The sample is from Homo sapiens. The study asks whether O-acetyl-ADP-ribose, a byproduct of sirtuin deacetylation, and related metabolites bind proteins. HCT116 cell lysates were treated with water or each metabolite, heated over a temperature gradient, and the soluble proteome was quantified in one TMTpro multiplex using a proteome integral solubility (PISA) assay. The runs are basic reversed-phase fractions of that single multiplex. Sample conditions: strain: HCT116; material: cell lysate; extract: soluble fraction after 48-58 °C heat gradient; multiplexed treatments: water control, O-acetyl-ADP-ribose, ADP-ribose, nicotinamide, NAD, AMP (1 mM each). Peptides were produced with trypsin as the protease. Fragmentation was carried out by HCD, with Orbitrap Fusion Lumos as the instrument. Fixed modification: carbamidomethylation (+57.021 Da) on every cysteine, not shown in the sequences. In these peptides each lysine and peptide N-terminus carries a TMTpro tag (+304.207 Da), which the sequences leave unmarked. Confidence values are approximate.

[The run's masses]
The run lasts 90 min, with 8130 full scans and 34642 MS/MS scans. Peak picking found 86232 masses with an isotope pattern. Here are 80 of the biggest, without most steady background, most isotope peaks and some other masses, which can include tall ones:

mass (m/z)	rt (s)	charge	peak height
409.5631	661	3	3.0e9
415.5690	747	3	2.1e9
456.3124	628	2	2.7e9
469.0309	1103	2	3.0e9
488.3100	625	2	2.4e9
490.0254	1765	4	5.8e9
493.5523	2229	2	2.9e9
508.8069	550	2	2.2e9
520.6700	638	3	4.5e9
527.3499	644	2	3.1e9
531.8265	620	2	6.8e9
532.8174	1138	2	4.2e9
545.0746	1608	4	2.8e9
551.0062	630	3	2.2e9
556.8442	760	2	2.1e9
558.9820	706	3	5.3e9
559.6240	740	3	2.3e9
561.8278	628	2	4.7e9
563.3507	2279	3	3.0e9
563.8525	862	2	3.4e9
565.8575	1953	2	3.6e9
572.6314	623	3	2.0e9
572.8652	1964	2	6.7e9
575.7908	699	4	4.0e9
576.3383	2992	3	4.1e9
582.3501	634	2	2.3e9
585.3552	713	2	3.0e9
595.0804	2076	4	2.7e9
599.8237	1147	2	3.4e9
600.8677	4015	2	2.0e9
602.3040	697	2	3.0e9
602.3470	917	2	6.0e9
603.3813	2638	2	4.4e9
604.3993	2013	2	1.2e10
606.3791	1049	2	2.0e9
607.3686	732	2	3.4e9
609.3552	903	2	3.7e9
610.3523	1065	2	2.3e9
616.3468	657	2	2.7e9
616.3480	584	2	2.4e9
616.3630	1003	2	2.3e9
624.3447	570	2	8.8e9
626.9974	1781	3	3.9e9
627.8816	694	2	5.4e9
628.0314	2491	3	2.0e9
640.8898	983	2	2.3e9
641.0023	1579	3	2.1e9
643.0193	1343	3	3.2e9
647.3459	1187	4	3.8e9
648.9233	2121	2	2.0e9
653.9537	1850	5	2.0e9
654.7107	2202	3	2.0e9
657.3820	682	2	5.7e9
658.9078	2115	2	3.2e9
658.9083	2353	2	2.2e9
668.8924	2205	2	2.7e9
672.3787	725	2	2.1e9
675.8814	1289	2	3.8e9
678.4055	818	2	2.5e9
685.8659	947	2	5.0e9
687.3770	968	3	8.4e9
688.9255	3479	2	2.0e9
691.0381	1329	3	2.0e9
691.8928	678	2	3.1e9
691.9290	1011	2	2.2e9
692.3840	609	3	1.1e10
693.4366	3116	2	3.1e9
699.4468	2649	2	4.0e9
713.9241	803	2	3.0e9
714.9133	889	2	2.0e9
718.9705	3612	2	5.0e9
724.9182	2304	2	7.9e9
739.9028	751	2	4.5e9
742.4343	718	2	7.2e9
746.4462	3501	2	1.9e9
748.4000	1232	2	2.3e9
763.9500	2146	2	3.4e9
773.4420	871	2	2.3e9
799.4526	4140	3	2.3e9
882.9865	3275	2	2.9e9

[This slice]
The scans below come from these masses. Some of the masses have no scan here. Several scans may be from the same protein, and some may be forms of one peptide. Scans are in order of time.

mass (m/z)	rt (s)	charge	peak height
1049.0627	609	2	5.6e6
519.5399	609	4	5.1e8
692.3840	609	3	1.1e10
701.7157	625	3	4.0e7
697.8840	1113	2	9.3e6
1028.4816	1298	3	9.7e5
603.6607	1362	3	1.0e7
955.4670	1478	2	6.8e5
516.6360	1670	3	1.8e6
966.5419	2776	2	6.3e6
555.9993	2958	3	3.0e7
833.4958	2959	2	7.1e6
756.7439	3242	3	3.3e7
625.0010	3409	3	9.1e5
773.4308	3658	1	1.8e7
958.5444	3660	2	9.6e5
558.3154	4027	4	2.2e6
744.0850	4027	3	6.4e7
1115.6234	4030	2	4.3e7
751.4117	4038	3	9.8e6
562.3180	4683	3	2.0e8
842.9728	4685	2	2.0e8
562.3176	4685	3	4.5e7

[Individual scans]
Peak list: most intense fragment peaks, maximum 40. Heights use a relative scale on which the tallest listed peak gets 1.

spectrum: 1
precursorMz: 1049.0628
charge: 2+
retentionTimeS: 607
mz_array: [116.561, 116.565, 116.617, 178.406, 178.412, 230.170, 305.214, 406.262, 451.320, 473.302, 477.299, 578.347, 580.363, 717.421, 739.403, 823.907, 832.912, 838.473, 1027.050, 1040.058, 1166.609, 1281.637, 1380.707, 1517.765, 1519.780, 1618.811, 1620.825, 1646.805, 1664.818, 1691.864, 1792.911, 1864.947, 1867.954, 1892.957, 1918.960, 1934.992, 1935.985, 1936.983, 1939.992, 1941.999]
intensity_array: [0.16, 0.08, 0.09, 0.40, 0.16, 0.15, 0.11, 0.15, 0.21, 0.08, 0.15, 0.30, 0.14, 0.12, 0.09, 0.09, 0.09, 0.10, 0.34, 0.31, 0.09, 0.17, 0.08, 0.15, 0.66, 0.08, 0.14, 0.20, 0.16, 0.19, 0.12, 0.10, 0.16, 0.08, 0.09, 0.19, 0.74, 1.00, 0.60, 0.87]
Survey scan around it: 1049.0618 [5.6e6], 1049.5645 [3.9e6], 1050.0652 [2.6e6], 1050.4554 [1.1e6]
Candidates, best first: {"TATPQQAQEVHEK + a sodium ion in place of a proton (+21.982 Da) (site open)": 0.90}
Protein: Triosephosphate isomerase (TPI1, P60174)
Peak identities: {"y1": 451.320, "y2": 580.363, "y3": 717.421, "y7": 1166.609, "y10": 1519.780, "y11": 1620.825, "y12": 1691.864, "b1": 406.262, "b2": 477.299, "b3": 578.347, "b9": 1281.637, "b10": 1380.707, "b11": 1517.765, "b12": 1646.805, "b12(2+)": 823.907, "a12": 1618.811, "p-H2O(2+)": 1040.058, "whole tag": 305.214}

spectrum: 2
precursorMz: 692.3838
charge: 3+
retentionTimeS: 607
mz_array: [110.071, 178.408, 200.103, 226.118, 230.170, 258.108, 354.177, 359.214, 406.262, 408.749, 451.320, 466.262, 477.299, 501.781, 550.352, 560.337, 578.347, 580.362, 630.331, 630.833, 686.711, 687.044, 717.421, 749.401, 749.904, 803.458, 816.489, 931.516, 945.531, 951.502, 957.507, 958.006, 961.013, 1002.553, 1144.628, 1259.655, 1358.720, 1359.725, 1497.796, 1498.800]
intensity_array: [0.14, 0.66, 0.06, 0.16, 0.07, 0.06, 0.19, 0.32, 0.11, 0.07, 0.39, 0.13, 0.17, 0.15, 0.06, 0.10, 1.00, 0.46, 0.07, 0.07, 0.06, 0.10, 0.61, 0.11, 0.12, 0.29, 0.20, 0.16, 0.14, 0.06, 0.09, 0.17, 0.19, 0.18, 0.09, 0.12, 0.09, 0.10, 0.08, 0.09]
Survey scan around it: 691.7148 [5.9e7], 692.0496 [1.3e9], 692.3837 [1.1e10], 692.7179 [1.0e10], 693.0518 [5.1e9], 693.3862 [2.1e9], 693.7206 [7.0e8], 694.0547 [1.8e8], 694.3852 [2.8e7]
Compared with scan 1, the neutral mass is about 21.98 Da lighter. The peaks in common include scan 1's b1, b2, b3, y1, y2 and y3. Shifted by that mass: scan 1's b9 to 1259.655, b10 to 1358.720, y7 to 1144.628, y10 to 1497.796.
Candidates, best first: {"TATPQQAQEVHEK": 0.99}
Protein: Triosephosphate isomerase (TPI1, P60174)
Peak identities: {"y1": 451.320, "y2": 580.362, "y3": 717.421, "y3(2+)": 359.214, "y4": 816.489, "y4(2+)": 408.749, "y5": 945.531, "y7": 1144.628, "y10": 1497.796, "y10(2+)": 749.401, "b1": 406.262, "b2": 477.299, "b3": 578.347, "b5": 803.458, "b6": 931.516, "b7": 1002.553, "b9": 1259.655, "b10": 1358.720, "b3-H2O": 560.337, "a3": 550.352, "p-NH3(3+)": 686.711, "int(QA)": 200.103, "int(PQ)": 226.118, "int(QE)": 258.108, "int(PQQ)": 354.177, "immonium H": 110.071, "p-NH3(3+) 13C": 687.044, "y10(2+) 13C": 749.904, "b10 13C": 1359.725, "y10 13C": 1498.800}

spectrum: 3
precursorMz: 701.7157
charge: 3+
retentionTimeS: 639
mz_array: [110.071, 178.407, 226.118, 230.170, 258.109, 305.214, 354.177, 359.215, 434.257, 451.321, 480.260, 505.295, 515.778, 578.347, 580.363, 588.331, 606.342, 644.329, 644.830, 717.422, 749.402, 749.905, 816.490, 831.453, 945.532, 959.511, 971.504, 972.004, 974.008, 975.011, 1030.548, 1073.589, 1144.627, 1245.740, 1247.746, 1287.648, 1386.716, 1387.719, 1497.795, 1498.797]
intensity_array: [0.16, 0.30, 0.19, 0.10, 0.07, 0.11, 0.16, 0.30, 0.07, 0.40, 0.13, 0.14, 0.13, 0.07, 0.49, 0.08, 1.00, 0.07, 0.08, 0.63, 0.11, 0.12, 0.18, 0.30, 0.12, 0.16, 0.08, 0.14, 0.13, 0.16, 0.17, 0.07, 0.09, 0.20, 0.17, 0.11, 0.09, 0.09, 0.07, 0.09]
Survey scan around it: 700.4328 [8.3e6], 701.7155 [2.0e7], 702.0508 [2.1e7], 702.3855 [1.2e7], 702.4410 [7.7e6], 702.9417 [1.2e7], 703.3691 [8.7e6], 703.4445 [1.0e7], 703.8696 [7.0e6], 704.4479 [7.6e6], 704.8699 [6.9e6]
Relative to scan 2, the neutral mass is about 28.00 Da heavier. Shared peaks include that scan's y2, y3, y3(2+), y4, y5, y7, y10 and y10(2+). Moved by the same mass: scan 2's b1 to 434.257, b2 to 505.295, b3 to 606.342, b5 to 831.453, b6 to 959.511.
Candidates, best first: {"T(+27.99)ATPQQAQEVHEK": 0.90}
Protein: Triosephosphate isomerase (TPI1, P60174)
Peak identities: {"y1": 451.321, "y2": 580.363, "y3": 717.422, "y3(2+)": 359.215, "y4": 816.490, "y5": 945.532, "y6": 1073.589, "y7": 1144.627, "y10": 1497.795, "y10(2+)": 749.402, "b1": 434.257, "b2": 505.295, "b3": 606.342, "b5": 831.453, "b6": 959.511, "b7": 1030.548, "b9": 1287.648, "b10": 1386.716, "b3-H2O": 588.331, "a3": 578.347, "int(PQ)": 226.118, "int(QE)": 258.109, "int(PQQ)": 354.177, "immonium H": 110.071, "whole tag": 305.214, "y10(2+) 13C": 749.905, "b10 13C": 1387.719, "y10 13C": 1498.797}

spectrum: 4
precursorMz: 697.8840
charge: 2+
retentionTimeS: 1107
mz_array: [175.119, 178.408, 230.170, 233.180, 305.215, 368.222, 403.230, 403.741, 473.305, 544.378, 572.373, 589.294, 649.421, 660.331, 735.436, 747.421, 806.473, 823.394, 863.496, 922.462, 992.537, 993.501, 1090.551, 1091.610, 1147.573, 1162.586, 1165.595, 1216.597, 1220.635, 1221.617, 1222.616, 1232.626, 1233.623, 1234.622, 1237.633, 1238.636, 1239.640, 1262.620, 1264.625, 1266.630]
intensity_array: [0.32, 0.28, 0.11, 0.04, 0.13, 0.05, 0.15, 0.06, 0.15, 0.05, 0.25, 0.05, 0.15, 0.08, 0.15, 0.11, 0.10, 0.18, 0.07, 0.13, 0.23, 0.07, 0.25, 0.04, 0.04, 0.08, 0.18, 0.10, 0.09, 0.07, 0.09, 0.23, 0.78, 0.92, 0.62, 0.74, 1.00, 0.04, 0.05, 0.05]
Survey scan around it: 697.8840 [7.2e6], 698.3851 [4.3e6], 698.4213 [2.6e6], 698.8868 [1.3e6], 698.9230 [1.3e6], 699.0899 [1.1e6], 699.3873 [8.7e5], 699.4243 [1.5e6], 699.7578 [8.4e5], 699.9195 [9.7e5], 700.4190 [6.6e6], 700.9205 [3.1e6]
Candidates, best first: {"PAVYAGEVER": 0.99}
Protein: Uridine diphosphate glucose pyrophosphatase NUDT14 (NUDT14, O95848)
Peak identities: {"y1": 175.119, "y3": 403.230, "y5": 589.294, "y6": 660.331, "y7": 823.394, "y8": 922.462, "y9": 993.501, "b2": 473.305, "b3": 572.373, "b4": 735.436, "b5": 806.473, "b6": 863.496, "b7": 992.537, "b8": 1091.610, "a3": 544.378, "whole tag": 305.215}

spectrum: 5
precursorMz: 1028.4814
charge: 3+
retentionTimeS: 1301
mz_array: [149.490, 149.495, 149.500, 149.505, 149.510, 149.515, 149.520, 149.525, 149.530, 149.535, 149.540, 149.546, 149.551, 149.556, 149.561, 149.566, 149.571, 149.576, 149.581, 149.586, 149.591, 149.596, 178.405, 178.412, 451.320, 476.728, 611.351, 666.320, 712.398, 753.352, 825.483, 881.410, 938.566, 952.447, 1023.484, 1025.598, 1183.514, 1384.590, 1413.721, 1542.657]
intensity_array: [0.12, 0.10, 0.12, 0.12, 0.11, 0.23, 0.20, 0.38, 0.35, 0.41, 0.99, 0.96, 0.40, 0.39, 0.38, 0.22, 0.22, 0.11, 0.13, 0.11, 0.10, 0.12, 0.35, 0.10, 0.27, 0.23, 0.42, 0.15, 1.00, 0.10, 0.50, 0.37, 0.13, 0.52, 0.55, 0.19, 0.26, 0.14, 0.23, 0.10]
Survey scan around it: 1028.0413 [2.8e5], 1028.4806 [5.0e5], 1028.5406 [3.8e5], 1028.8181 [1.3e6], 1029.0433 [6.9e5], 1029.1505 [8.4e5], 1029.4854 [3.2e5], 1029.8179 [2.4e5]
Candidates, best first: {"GGSCSQAACSNSAQGSDESLITCK": 0.99}
Protein: HLA class I histocompatibility antigen, C alpha chain (HLA-C, P10321)
Peak identities: {"y1": 451.320, "y2": 611.351, "y3": 712.398, "y4": 825.483, "y5": 938.566, "y6": 1025.598, "y10": 1413.721, "b4": 666.320, "b5": 753.352, "b6": 881.410, "b7": 952.447, "b8": 1023.484, "b9": 1183.514, "b11": 1384.590, "b13": 1542.657}

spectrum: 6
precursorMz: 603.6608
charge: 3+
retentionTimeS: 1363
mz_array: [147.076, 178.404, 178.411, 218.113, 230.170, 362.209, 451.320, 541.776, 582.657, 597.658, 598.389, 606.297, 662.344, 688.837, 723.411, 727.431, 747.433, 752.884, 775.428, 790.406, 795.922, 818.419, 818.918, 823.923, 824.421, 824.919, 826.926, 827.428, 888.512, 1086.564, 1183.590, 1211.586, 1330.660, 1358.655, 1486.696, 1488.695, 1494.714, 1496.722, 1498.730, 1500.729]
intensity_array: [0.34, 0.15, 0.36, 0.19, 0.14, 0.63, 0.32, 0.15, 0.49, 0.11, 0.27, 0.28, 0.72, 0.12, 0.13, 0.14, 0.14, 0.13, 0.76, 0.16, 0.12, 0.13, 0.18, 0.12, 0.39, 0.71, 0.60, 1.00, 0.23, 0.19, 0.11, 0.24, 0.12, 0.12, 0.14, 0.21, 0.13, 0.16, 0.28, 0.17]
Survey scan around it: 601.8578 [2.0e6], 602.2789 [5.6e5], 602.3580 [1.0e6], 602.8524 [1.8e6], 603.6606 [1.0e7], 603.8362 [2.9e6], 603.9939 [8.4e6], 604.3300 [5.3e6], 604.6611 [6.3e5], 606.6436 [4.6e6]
Candidates, best first: {"RFDTEEEFK": 0.98}
Protein: Arginine--tRNA ligase, cytoplasmic (RARS1, P54136)
Peak identities: {"y1": 451.320, "y2": 598.389, "y3": 727.431, "y6": 1086.564, "b3": 723.411, "b3(2+)": 362.209, "b6(2+)": 541.776, "b7": 1211.586, "b7(2+)": 606.297, "b8": 1358.655, "y7-H2O": 1183.590, "y8-H2O": 1330.660, "p-H2O(3+)": 597.658}

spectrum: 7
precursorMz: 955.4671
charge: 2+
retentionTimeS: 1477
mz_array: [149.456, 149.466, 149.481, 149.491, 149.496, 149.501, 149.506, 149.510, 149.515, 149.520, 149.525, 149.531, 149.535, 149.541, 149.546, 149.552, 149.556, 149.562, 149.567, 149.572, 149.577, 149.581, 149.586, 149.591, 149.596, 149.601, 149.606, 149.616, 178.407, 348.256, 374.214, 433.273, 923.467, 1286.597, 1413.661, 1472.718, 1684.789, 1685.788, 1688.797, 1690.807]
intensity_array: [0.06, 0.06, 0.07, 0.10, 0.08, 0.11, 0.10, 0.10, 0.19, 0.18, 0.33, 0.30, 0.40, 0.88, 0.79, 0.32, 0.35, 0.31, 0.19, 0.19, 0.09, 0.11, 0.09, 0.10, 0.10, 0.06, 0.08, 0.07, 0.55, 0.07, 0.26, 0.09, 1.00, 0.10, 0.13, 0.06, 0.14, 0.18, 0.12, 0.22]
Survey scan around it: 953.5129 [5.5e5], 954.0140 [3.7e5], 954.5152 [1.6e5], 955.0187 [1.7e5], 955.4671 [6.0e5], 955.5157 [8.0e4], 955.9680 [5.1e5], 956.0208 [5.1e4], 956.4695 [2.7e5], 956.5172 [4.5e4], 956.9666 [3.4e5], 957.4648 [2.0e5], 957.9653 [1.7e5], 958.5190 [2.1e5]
Candidates, best first: {"QTM(+15.99)FYTEVTDAQR": 0.60}
Protein: Uridine diphosphate glucose pyrophosphatase NUDT14 (NUDT14, O95848), if the peptide is right
Peak identities: {"y3": 374.214, "b1": 433.273, "y12-CH4SO": 1413.661, "b10-CH4SO": 1472.718, "p-CH4SO(2+)": 923.467}

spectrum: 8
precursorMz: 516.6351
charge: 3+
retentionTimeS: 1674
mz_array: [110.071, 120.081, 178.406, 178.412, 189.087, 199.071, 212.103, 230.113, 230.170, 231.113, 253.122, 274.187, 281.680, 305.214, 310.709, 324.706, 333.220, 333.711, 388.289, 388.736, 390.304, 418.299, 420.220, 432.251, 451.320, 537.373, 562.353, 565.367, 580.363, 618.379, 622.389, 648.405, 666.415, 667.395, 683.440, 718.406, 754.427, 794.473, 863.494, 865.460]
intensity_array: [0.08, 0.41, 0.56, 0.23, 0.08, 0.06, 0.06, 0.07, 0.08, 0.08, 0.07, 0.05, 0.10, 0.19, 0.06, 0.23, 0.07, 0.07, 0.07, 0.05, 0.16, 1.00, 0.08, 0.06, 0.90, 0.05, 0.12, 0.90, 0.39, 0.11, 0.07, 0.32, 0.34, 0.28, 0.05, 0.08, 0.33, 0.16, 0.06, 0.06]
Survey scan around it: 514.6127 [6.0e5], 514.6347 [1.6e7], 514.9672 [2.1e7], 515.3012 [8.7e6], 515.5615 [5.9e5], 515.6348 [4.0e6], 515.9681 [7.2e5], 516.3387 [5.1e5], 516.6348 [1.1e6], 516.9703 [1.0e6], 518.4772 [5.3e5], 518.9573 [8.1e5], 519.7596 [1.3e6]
Candidates, best first: {"IFTQSSEK": 0.99}
Protein: DCN1-like protein 1 (DCUN1D1, Q96GG9)
Peak identities: {"y1": 451.320, "y2": 580.363, "y3": 667.395, "y4": 754.427, "b1": 418.299, "b2": 565.367, "b3": 666.415, "b4": 794.473, "y2-H2O": 562.353, "y2-H2O(2+)": 281.680, "y5-NH3": 865.460, "b3-H2O": 648.405, "b5-H2O": 863.494, "a1": 390.304, "a2": 537.373, "int(TQ-H2O)": 212.103, "int(TQ)": 230.113, "immonium F": 120.081, "whole tag": 305.214}

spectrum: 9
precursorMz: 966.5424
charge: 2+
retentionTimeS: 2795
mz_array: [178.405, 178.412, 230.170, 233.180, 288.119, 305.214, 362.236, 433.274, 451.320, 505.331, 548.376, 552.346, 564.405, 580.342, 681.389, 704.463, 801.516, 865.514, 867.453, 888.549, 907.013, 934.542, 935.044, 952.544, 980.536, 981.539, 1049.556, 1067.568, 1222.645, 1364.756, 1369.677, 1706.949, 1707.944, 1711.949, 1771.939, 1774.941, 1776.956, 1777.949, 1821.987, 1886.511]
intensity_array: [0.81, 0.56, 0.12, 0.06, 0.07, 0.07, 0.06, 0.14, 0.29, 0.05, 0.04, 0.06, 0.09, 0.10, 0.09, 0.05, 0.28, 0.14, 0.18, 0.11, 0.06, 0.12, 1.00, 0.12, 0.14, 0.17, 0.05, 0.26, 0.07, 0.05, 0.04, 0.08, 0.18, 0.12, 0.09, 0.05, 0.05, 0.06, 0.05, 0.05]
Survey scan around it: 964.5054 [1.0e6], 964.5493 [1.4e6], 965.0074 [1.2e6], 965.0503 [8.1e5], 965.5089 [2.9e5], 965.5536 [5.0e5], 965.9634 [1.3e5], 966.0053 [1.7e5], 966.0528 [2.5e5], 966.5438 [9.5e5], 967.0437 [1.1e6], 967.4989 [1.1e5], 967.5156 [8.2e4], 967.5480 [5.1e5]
Candidates, best first: {"GAFTGEISPGM(+15.99)IK": 0.80, "GAFTGEISP(+15.99)GMIK": 0.15}
Protein: Triosephosphate isomerase (TPI1, P60174)
Peak identities under the best match: {"y1": 451.320, "y2": 564.405, "y5": 865.514, "y6": 952.544, "b1": 362.236, "b2": 433.274, "b3": 580.342, "b4": 681.389, "b6": 867.453, "b7": 980.536, "b8": 1067.568, "y4-CH4SO": 704.463, "y5-CH4SO": 801.516, "y6-CH4SO": 888.549, "y6-H2O": 934.542, "b8-H2O": 1049.556, "a3": 552.346, "int(TGE)": 288.119, "whole tag": 305.214, "b7 13C": 981.539}

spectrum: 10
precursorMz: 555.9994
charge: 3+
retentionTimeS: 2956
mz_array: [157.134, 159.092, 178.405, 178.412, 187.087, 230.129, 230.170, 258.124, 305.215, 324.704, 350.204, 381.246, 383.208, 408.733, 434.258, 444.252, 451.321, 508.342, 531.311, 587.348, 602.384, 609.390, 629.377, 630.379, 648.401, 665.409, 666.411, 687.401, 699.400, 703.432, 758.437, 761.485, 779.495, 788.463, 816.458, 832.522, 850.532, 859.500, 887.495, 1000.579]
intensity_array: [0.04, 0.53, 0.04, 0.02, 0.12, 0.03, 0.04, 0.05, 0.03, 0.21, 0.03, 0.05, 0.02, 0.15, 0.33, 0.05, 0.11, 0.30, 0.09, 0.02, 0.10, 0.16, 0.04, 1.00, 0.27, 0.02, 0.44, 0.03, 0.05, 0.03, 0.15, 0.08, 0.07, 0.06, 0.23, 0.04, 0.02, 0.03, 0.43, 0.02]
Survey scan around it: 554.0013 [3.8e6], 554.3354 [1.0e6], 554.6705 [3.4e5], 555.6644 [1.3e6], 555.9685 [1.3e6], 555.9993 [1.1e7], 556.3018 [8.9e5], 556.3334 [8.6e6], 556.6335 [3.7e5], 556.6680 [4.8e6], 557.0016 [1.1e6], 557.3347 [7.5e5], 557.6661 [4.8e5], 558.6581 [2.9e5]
Candidates, best first: {"EPVWAIGTGK": 0.99}
Protein: Triosephosphate isomerase (TPI1, P60174)
Peak identities: {"y1": 451.321, "y2": 508.342, "y3": 609.390, "y4": 666.411, "y5": 779.495, "y6": 850.532, "b1": 434.258, "b2": 531.311, "b3": 630.379, "b4": 816.458, "b5": 887.495, "b6": 1000.579, "y4-H2O": 648.401, "y4-H2O(2+)": 324.704, "y5-H2O": 761.485, "y5-H2O(2+)": 381.246, "y6-H2O": 832.522, "a3": 602.384, "a4": 788.463, "a5": 859.500, "int(WA-CO)": 230.129, "int(WA)": 258.124, "int(PVW)": 383.208, "immonium W": 159.092, "whole tag": 305.215}

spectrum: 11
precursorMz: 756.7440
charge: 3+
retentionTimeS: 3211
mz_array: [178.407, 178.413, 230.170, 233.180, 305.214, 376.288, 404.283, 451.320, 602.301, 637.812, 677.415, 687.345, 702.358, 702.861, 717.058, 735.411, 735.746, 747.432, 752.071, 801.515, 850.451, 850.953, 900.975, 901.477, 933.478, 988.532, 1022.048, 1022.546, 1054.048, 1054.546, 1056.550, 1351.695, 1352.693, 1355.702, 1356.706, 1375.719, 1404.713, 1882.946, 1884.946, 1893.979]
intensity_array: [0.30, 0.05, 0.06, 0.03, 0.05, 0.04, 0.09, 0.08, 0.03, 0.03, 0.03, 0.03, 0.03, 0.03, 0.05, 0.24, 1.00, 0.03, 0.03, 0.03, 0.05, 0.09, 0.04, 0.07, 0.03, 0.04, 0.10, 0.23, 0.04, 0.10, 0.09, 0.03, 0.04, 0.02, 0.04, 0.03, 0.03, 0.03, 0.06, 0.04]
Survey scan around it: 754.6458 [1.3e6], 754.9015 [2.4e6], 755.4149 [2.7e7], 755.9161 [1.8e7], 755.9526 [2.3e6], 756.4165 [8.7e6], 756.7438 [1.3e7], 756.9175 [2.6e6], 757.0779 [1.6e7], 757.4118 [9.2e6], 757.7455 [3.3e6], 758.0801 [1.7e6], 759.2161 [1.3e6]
Candidates, best first: {"VTNGAFTGEISPGM(+15.99)IK, carrying a sodium ion in place of a proton (+21.982 Da) at an undetermined site": 0.35, "VTNGAFTGEISP(+15.99)GMIK, carrying a sodium ion in place of a proton (+21.982 Da) at an undetermined site": 0.05}
Protein: Triosephosphate isomerase (TPI1, P60174), if the peptide is right
Peak identities under the best match: {"y1": 451.320, "b1": 404.283, "b5": 747.432, "y5-CH4SO": 801.515, "y10-H2O": 1356.706, "a1": 376.288, "p-CH4SO(3+)": 735.411, "whole tag": 305.214}

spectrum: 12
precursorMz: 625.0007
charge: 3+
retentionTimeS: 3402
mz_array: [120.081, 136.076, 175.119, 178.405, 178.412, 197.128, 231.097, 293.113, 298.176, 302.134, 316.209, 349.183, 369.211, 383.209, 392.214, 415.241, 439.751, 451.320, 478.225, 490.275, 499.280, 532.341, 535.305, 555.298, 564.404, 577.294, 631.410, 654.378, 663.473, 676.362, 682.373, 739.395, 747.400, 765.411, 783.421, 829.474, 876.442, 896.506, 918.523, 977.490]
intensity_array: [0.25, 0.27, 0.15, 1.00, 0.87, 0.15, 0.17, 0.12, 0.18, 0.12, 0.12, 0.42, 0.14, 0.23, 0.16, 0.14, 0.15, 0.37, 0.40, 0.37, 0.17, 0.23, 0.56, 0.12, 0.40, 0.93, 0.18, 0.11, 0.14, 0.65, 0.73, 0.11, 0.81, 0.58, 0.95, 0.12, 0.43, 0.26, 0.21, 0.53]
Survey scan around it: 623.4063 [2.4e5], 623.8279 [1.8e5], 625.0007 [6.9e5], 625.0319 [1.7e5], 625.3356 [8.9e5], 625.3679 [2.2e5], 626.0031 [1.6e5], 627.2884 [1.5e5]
Candidates, best first: {"TEFTLTEAVVESSR": 0.99}
Protein: Telomeric repeat-binding factor 2 (TERF2, Q15554)
Peak identities: {"y1": 175.119, "y3": 349.183, "y4": 478.225, "y5": 577.294, "y6": 676.362, "y7": 747.400, "y8": 876.442, "y9": 977.490, "b2": 535.305, "b3": 682.373, "b4": 783.421, "b5": 896.506, "b4-H2O": 765.411, "a3": 654.378, "int(TE)": 231.097, "int(TEA)": 302.134, "immonium F": 120.081}

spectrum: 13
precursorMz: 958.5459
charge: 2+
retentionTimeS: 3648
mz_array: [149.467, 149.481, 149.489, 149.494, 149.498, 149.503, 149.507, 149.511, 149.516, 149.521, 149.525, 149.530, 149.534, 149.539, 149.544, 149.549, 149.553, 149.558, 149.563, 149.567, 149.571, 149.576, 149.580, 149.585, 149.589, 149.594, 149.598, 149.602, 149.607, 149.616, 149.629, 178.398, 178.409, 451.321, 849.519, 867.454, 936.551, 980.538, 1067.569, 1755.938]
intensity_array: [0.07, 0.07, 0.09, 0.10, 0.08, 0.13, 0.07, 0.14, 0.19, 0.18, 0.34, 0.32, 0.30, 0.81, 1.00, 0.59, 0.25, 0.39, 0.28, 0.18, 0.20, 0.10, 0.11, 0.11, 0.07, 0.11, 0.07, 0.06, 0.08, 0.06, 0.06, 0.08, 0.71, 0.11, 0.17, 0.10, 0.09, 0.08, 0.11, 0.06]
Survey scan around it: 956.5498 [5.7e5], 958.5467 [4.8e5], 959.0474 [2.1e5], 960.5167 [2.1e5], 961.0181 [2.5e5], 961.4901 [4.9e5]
Candidates, best first: {"GAFTGEISPGMIK": 0.70}
Protein: Triosephosphate isomerase (TPI1, P60174), if the peptide is right
Peak identities: {"y1": 451.321, "y5": 849.519, "y6": 936.551, "b6": 867.454, "b7": 980.538, "b8": 1067.569}

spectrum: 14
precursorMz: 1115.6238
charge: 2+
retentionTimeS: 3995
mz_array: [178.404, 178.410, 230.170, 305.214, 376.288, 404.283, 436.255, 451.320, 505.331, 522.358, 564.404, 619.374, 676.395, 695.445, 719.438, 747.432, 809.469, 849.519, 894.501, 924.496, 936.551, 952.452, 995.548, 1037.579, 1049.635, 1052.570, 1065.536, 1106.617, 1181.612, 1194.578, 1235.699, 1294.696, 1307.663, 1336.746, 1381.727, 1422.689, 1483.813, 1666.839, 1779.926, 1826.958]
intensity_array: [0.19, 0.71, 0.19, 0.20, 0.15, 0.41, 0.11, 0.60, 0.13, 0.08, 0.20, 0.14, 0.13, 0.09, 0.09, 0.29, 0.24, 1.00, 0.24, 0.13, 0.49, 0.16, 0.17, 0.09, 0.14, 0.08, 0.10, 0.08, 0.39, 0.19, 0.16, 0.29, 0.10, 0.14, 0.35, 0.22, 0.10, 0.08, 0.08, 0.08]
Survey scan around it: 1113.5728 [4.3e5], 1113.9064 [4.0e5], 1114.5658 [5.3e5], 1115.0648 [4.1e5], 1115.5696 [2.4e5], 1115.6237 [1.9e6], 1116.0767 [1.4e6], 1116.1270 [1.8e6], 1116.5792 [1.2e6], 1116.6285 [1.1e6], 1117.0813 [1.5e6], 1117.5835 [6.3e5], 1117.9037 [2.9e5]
Candidates, best first: {"VTNGAFTGEISPGMIK": 0.99}
Protein: Triosephosphate isomerase (TPI1, P60174)
Peak identities: {"y1": 451.320, "y2": 564.404, "y3": 695.445, "y5": 849.519, "y6": 936.551, "y7": 1049.635, "y9": 1235.699, "y10": 1336.746, "y11": 1483.813, "y15": 1826.958, "b1": 404.283, "b2": 505.331, "b3": 619.374, "b4": 676.395, "b5": 747.432, "b6": 894.501, "b7": 995.548, "b8": 1052.570, "b9": 1181.612, "b10": 1294.696, "b11": 1381.727, "b14": 1666.839, "b15": 1779.926, "a1": 376.288, "a5": 719.438, "p-H2O(2+)": 1106.617, "whole tag": 305.214}

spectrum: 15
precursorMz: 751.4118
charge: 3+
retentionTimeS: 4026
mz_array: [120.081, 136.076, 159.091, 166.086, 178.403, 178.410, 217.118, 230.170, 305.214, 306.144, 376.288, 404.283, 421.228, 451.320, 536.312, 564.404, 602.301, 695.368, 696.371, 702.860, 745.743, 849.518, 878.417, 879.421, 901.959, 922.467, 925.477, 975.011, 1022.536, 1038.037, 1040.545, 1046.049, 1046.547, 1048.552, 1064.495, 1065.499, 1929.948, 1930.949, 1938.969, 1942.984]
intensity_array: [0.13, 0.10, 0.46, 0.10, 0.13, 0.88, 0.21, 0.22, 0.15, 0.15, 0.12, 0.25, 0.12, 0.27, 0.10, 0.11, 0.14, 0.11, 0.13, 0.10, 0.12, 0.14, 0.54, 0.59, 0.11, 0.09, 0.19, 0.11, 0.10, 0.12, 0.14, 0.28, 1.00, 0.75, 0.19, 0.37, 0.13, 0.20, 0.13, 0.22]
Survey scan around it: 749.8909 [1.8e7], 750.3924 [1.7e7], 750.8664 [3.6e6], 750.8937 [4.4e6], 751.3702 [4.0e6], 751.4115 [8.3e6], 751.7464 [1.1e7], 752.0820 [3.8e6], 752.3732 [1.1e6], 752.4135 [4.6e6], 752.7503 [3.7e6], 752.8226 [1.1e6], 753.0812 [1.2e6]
Candidates, best first: {"VTNGAFTGEISPGMIK with a sodium ion in place of a proton (+21.982 Da) (unlocalised)": 0.40}
Protein: Triosephosphate isomerase (TPI1, P60174), if the peptide is right
Peak identities: {"y1": 451.320, "y2": 564.404, "y5": 849.518, "b1": 404.283, "a1": 376.288, "p-NH3(3+)": 745.743, "immonium F": 120.081, "whole tag": 305.214}

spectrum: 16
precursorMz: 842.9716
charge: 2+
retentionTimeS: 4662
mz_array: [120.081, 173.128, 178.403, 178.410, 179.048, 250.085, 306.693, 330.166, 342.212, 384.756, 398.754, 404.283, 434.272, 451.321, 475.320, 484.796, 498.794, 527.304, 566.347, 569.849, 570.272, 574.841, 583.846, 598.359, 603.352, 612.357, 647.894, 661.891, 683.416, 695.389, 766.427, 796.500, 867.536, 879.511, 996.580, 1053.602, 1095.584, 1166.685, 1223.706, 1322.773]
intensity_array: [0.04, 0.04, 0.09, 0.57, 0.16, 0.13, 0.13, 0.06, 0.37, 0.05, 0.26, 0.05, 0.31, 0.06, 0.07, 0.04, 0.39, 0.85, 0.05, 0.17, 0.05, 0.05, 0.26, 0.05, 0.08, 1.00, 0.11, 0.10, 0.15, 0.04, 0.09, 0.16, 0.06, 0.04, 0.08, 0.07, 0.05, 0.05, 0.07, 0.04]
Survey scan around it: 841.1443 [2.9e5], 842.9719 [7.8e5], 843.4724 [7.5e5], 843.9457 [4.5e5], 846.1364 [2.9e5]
Candidates, best first: {"VAHALAEGLGVIAC": 0.99}
Protein: Triosephosphate isomerase (TPI1, P60174)
Peak identities: {"y1": 179.048, "y2": 250.085, "b1": 404.283, "b2": 475.320, "b4": 683.416, "b5": 796.500, "b6": 867.536, "b7": 996.580, "b7(2+)": 498.794, "b8": 1053.602, "b8(2+)": 527.304, "b9": 1166.685, "b9(2+)": 583.846, "b10": 1223.706, "b10(2+)": 612.357, "b11": 1322.773, "b11(2+)": 661.891, "b9-H2O(2+)": 574.841, "b10-H2O(2+)": 603.352}

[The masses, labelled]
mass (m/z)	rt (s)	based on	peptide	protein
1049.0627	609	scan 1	TATPQQAQEVHEK + a sodium ion in place of a proton (+21.982 Da) (site open)	TPI1
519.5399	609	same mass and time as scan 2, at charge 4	TATPQQAQEVHEK	TPI1
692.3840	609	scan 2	TATPQQAQEVHEK	TPI1
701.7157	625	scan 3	T(+27.99)ATPQQAQEVHEK	TPI1
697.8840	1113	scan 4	PAVYAGEVER	NUDT14
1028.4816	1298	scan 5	GGSCSQAACSNSAQGSDESLITCK	HLA-C
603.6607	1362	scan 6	RFDTEEEFK	RARS1
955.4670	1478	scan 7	QTM(+15.99)FYTEVTDAQR (uncertain)	NUDT14, if the peptide is right
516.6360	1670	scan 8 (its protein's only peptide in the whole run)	IFTQSSEK	DCUN1D1 (rests on one peptide)
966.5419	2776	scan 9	GAFTGEISPGM(+15.99)IK (site uncertain)	TPI1
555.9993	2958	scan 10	EPVWAIGTGK	TPI1
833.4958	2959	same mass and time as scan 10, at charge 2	EPVWAIGTGK	TPI1
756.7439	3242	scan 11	VTNGAFTGEISPGM(+15.99)IK plus a sodium ion in place of a proton (+21.982 Da), site not determined (only a guess)	TPI1, if the peptide is right
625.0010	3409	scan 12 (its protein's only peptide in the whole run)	TEFTLTEAVVESSR	TERF2 (rests on one peptide)
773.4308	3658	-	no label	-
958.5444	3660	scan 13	GAFTGEISPGMIK (uncertain)	TPI1, if the peptide is right
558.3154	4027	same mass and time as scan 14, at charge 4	VTNGAFTGEISPGMIK	TPI1
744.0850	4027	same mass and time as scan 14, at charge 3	VTNGAFTGEISPGMIK	TPI1
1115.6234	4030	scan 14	VTNGAFTGEISPGMIK	TPI1
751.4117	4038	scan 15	VTNGAFTGEISPGMIK + a sodium ion in place of a proton (+21.982 Da) (site open) (only a guess)	TPI1, if the peptide is right
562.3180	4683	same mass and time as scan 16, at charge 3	VAHALAEGLGVIAC	TPI1
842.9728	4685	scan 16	VAHALAEGLGVIAC	TPI1
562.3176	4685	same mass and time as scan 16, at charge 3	VAHALAEGLGVIAC	TPI1

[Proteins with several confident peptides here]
- Scans 1, 2, 3, 9, 10, 14 and 16: 5 peptides of Triosephosphate isomerase (TPI1, P60174). These scans cover residues 70-85, 114-127 and 166-188 of its 249 residues. Scans 11, 13 and 15 may belong here too.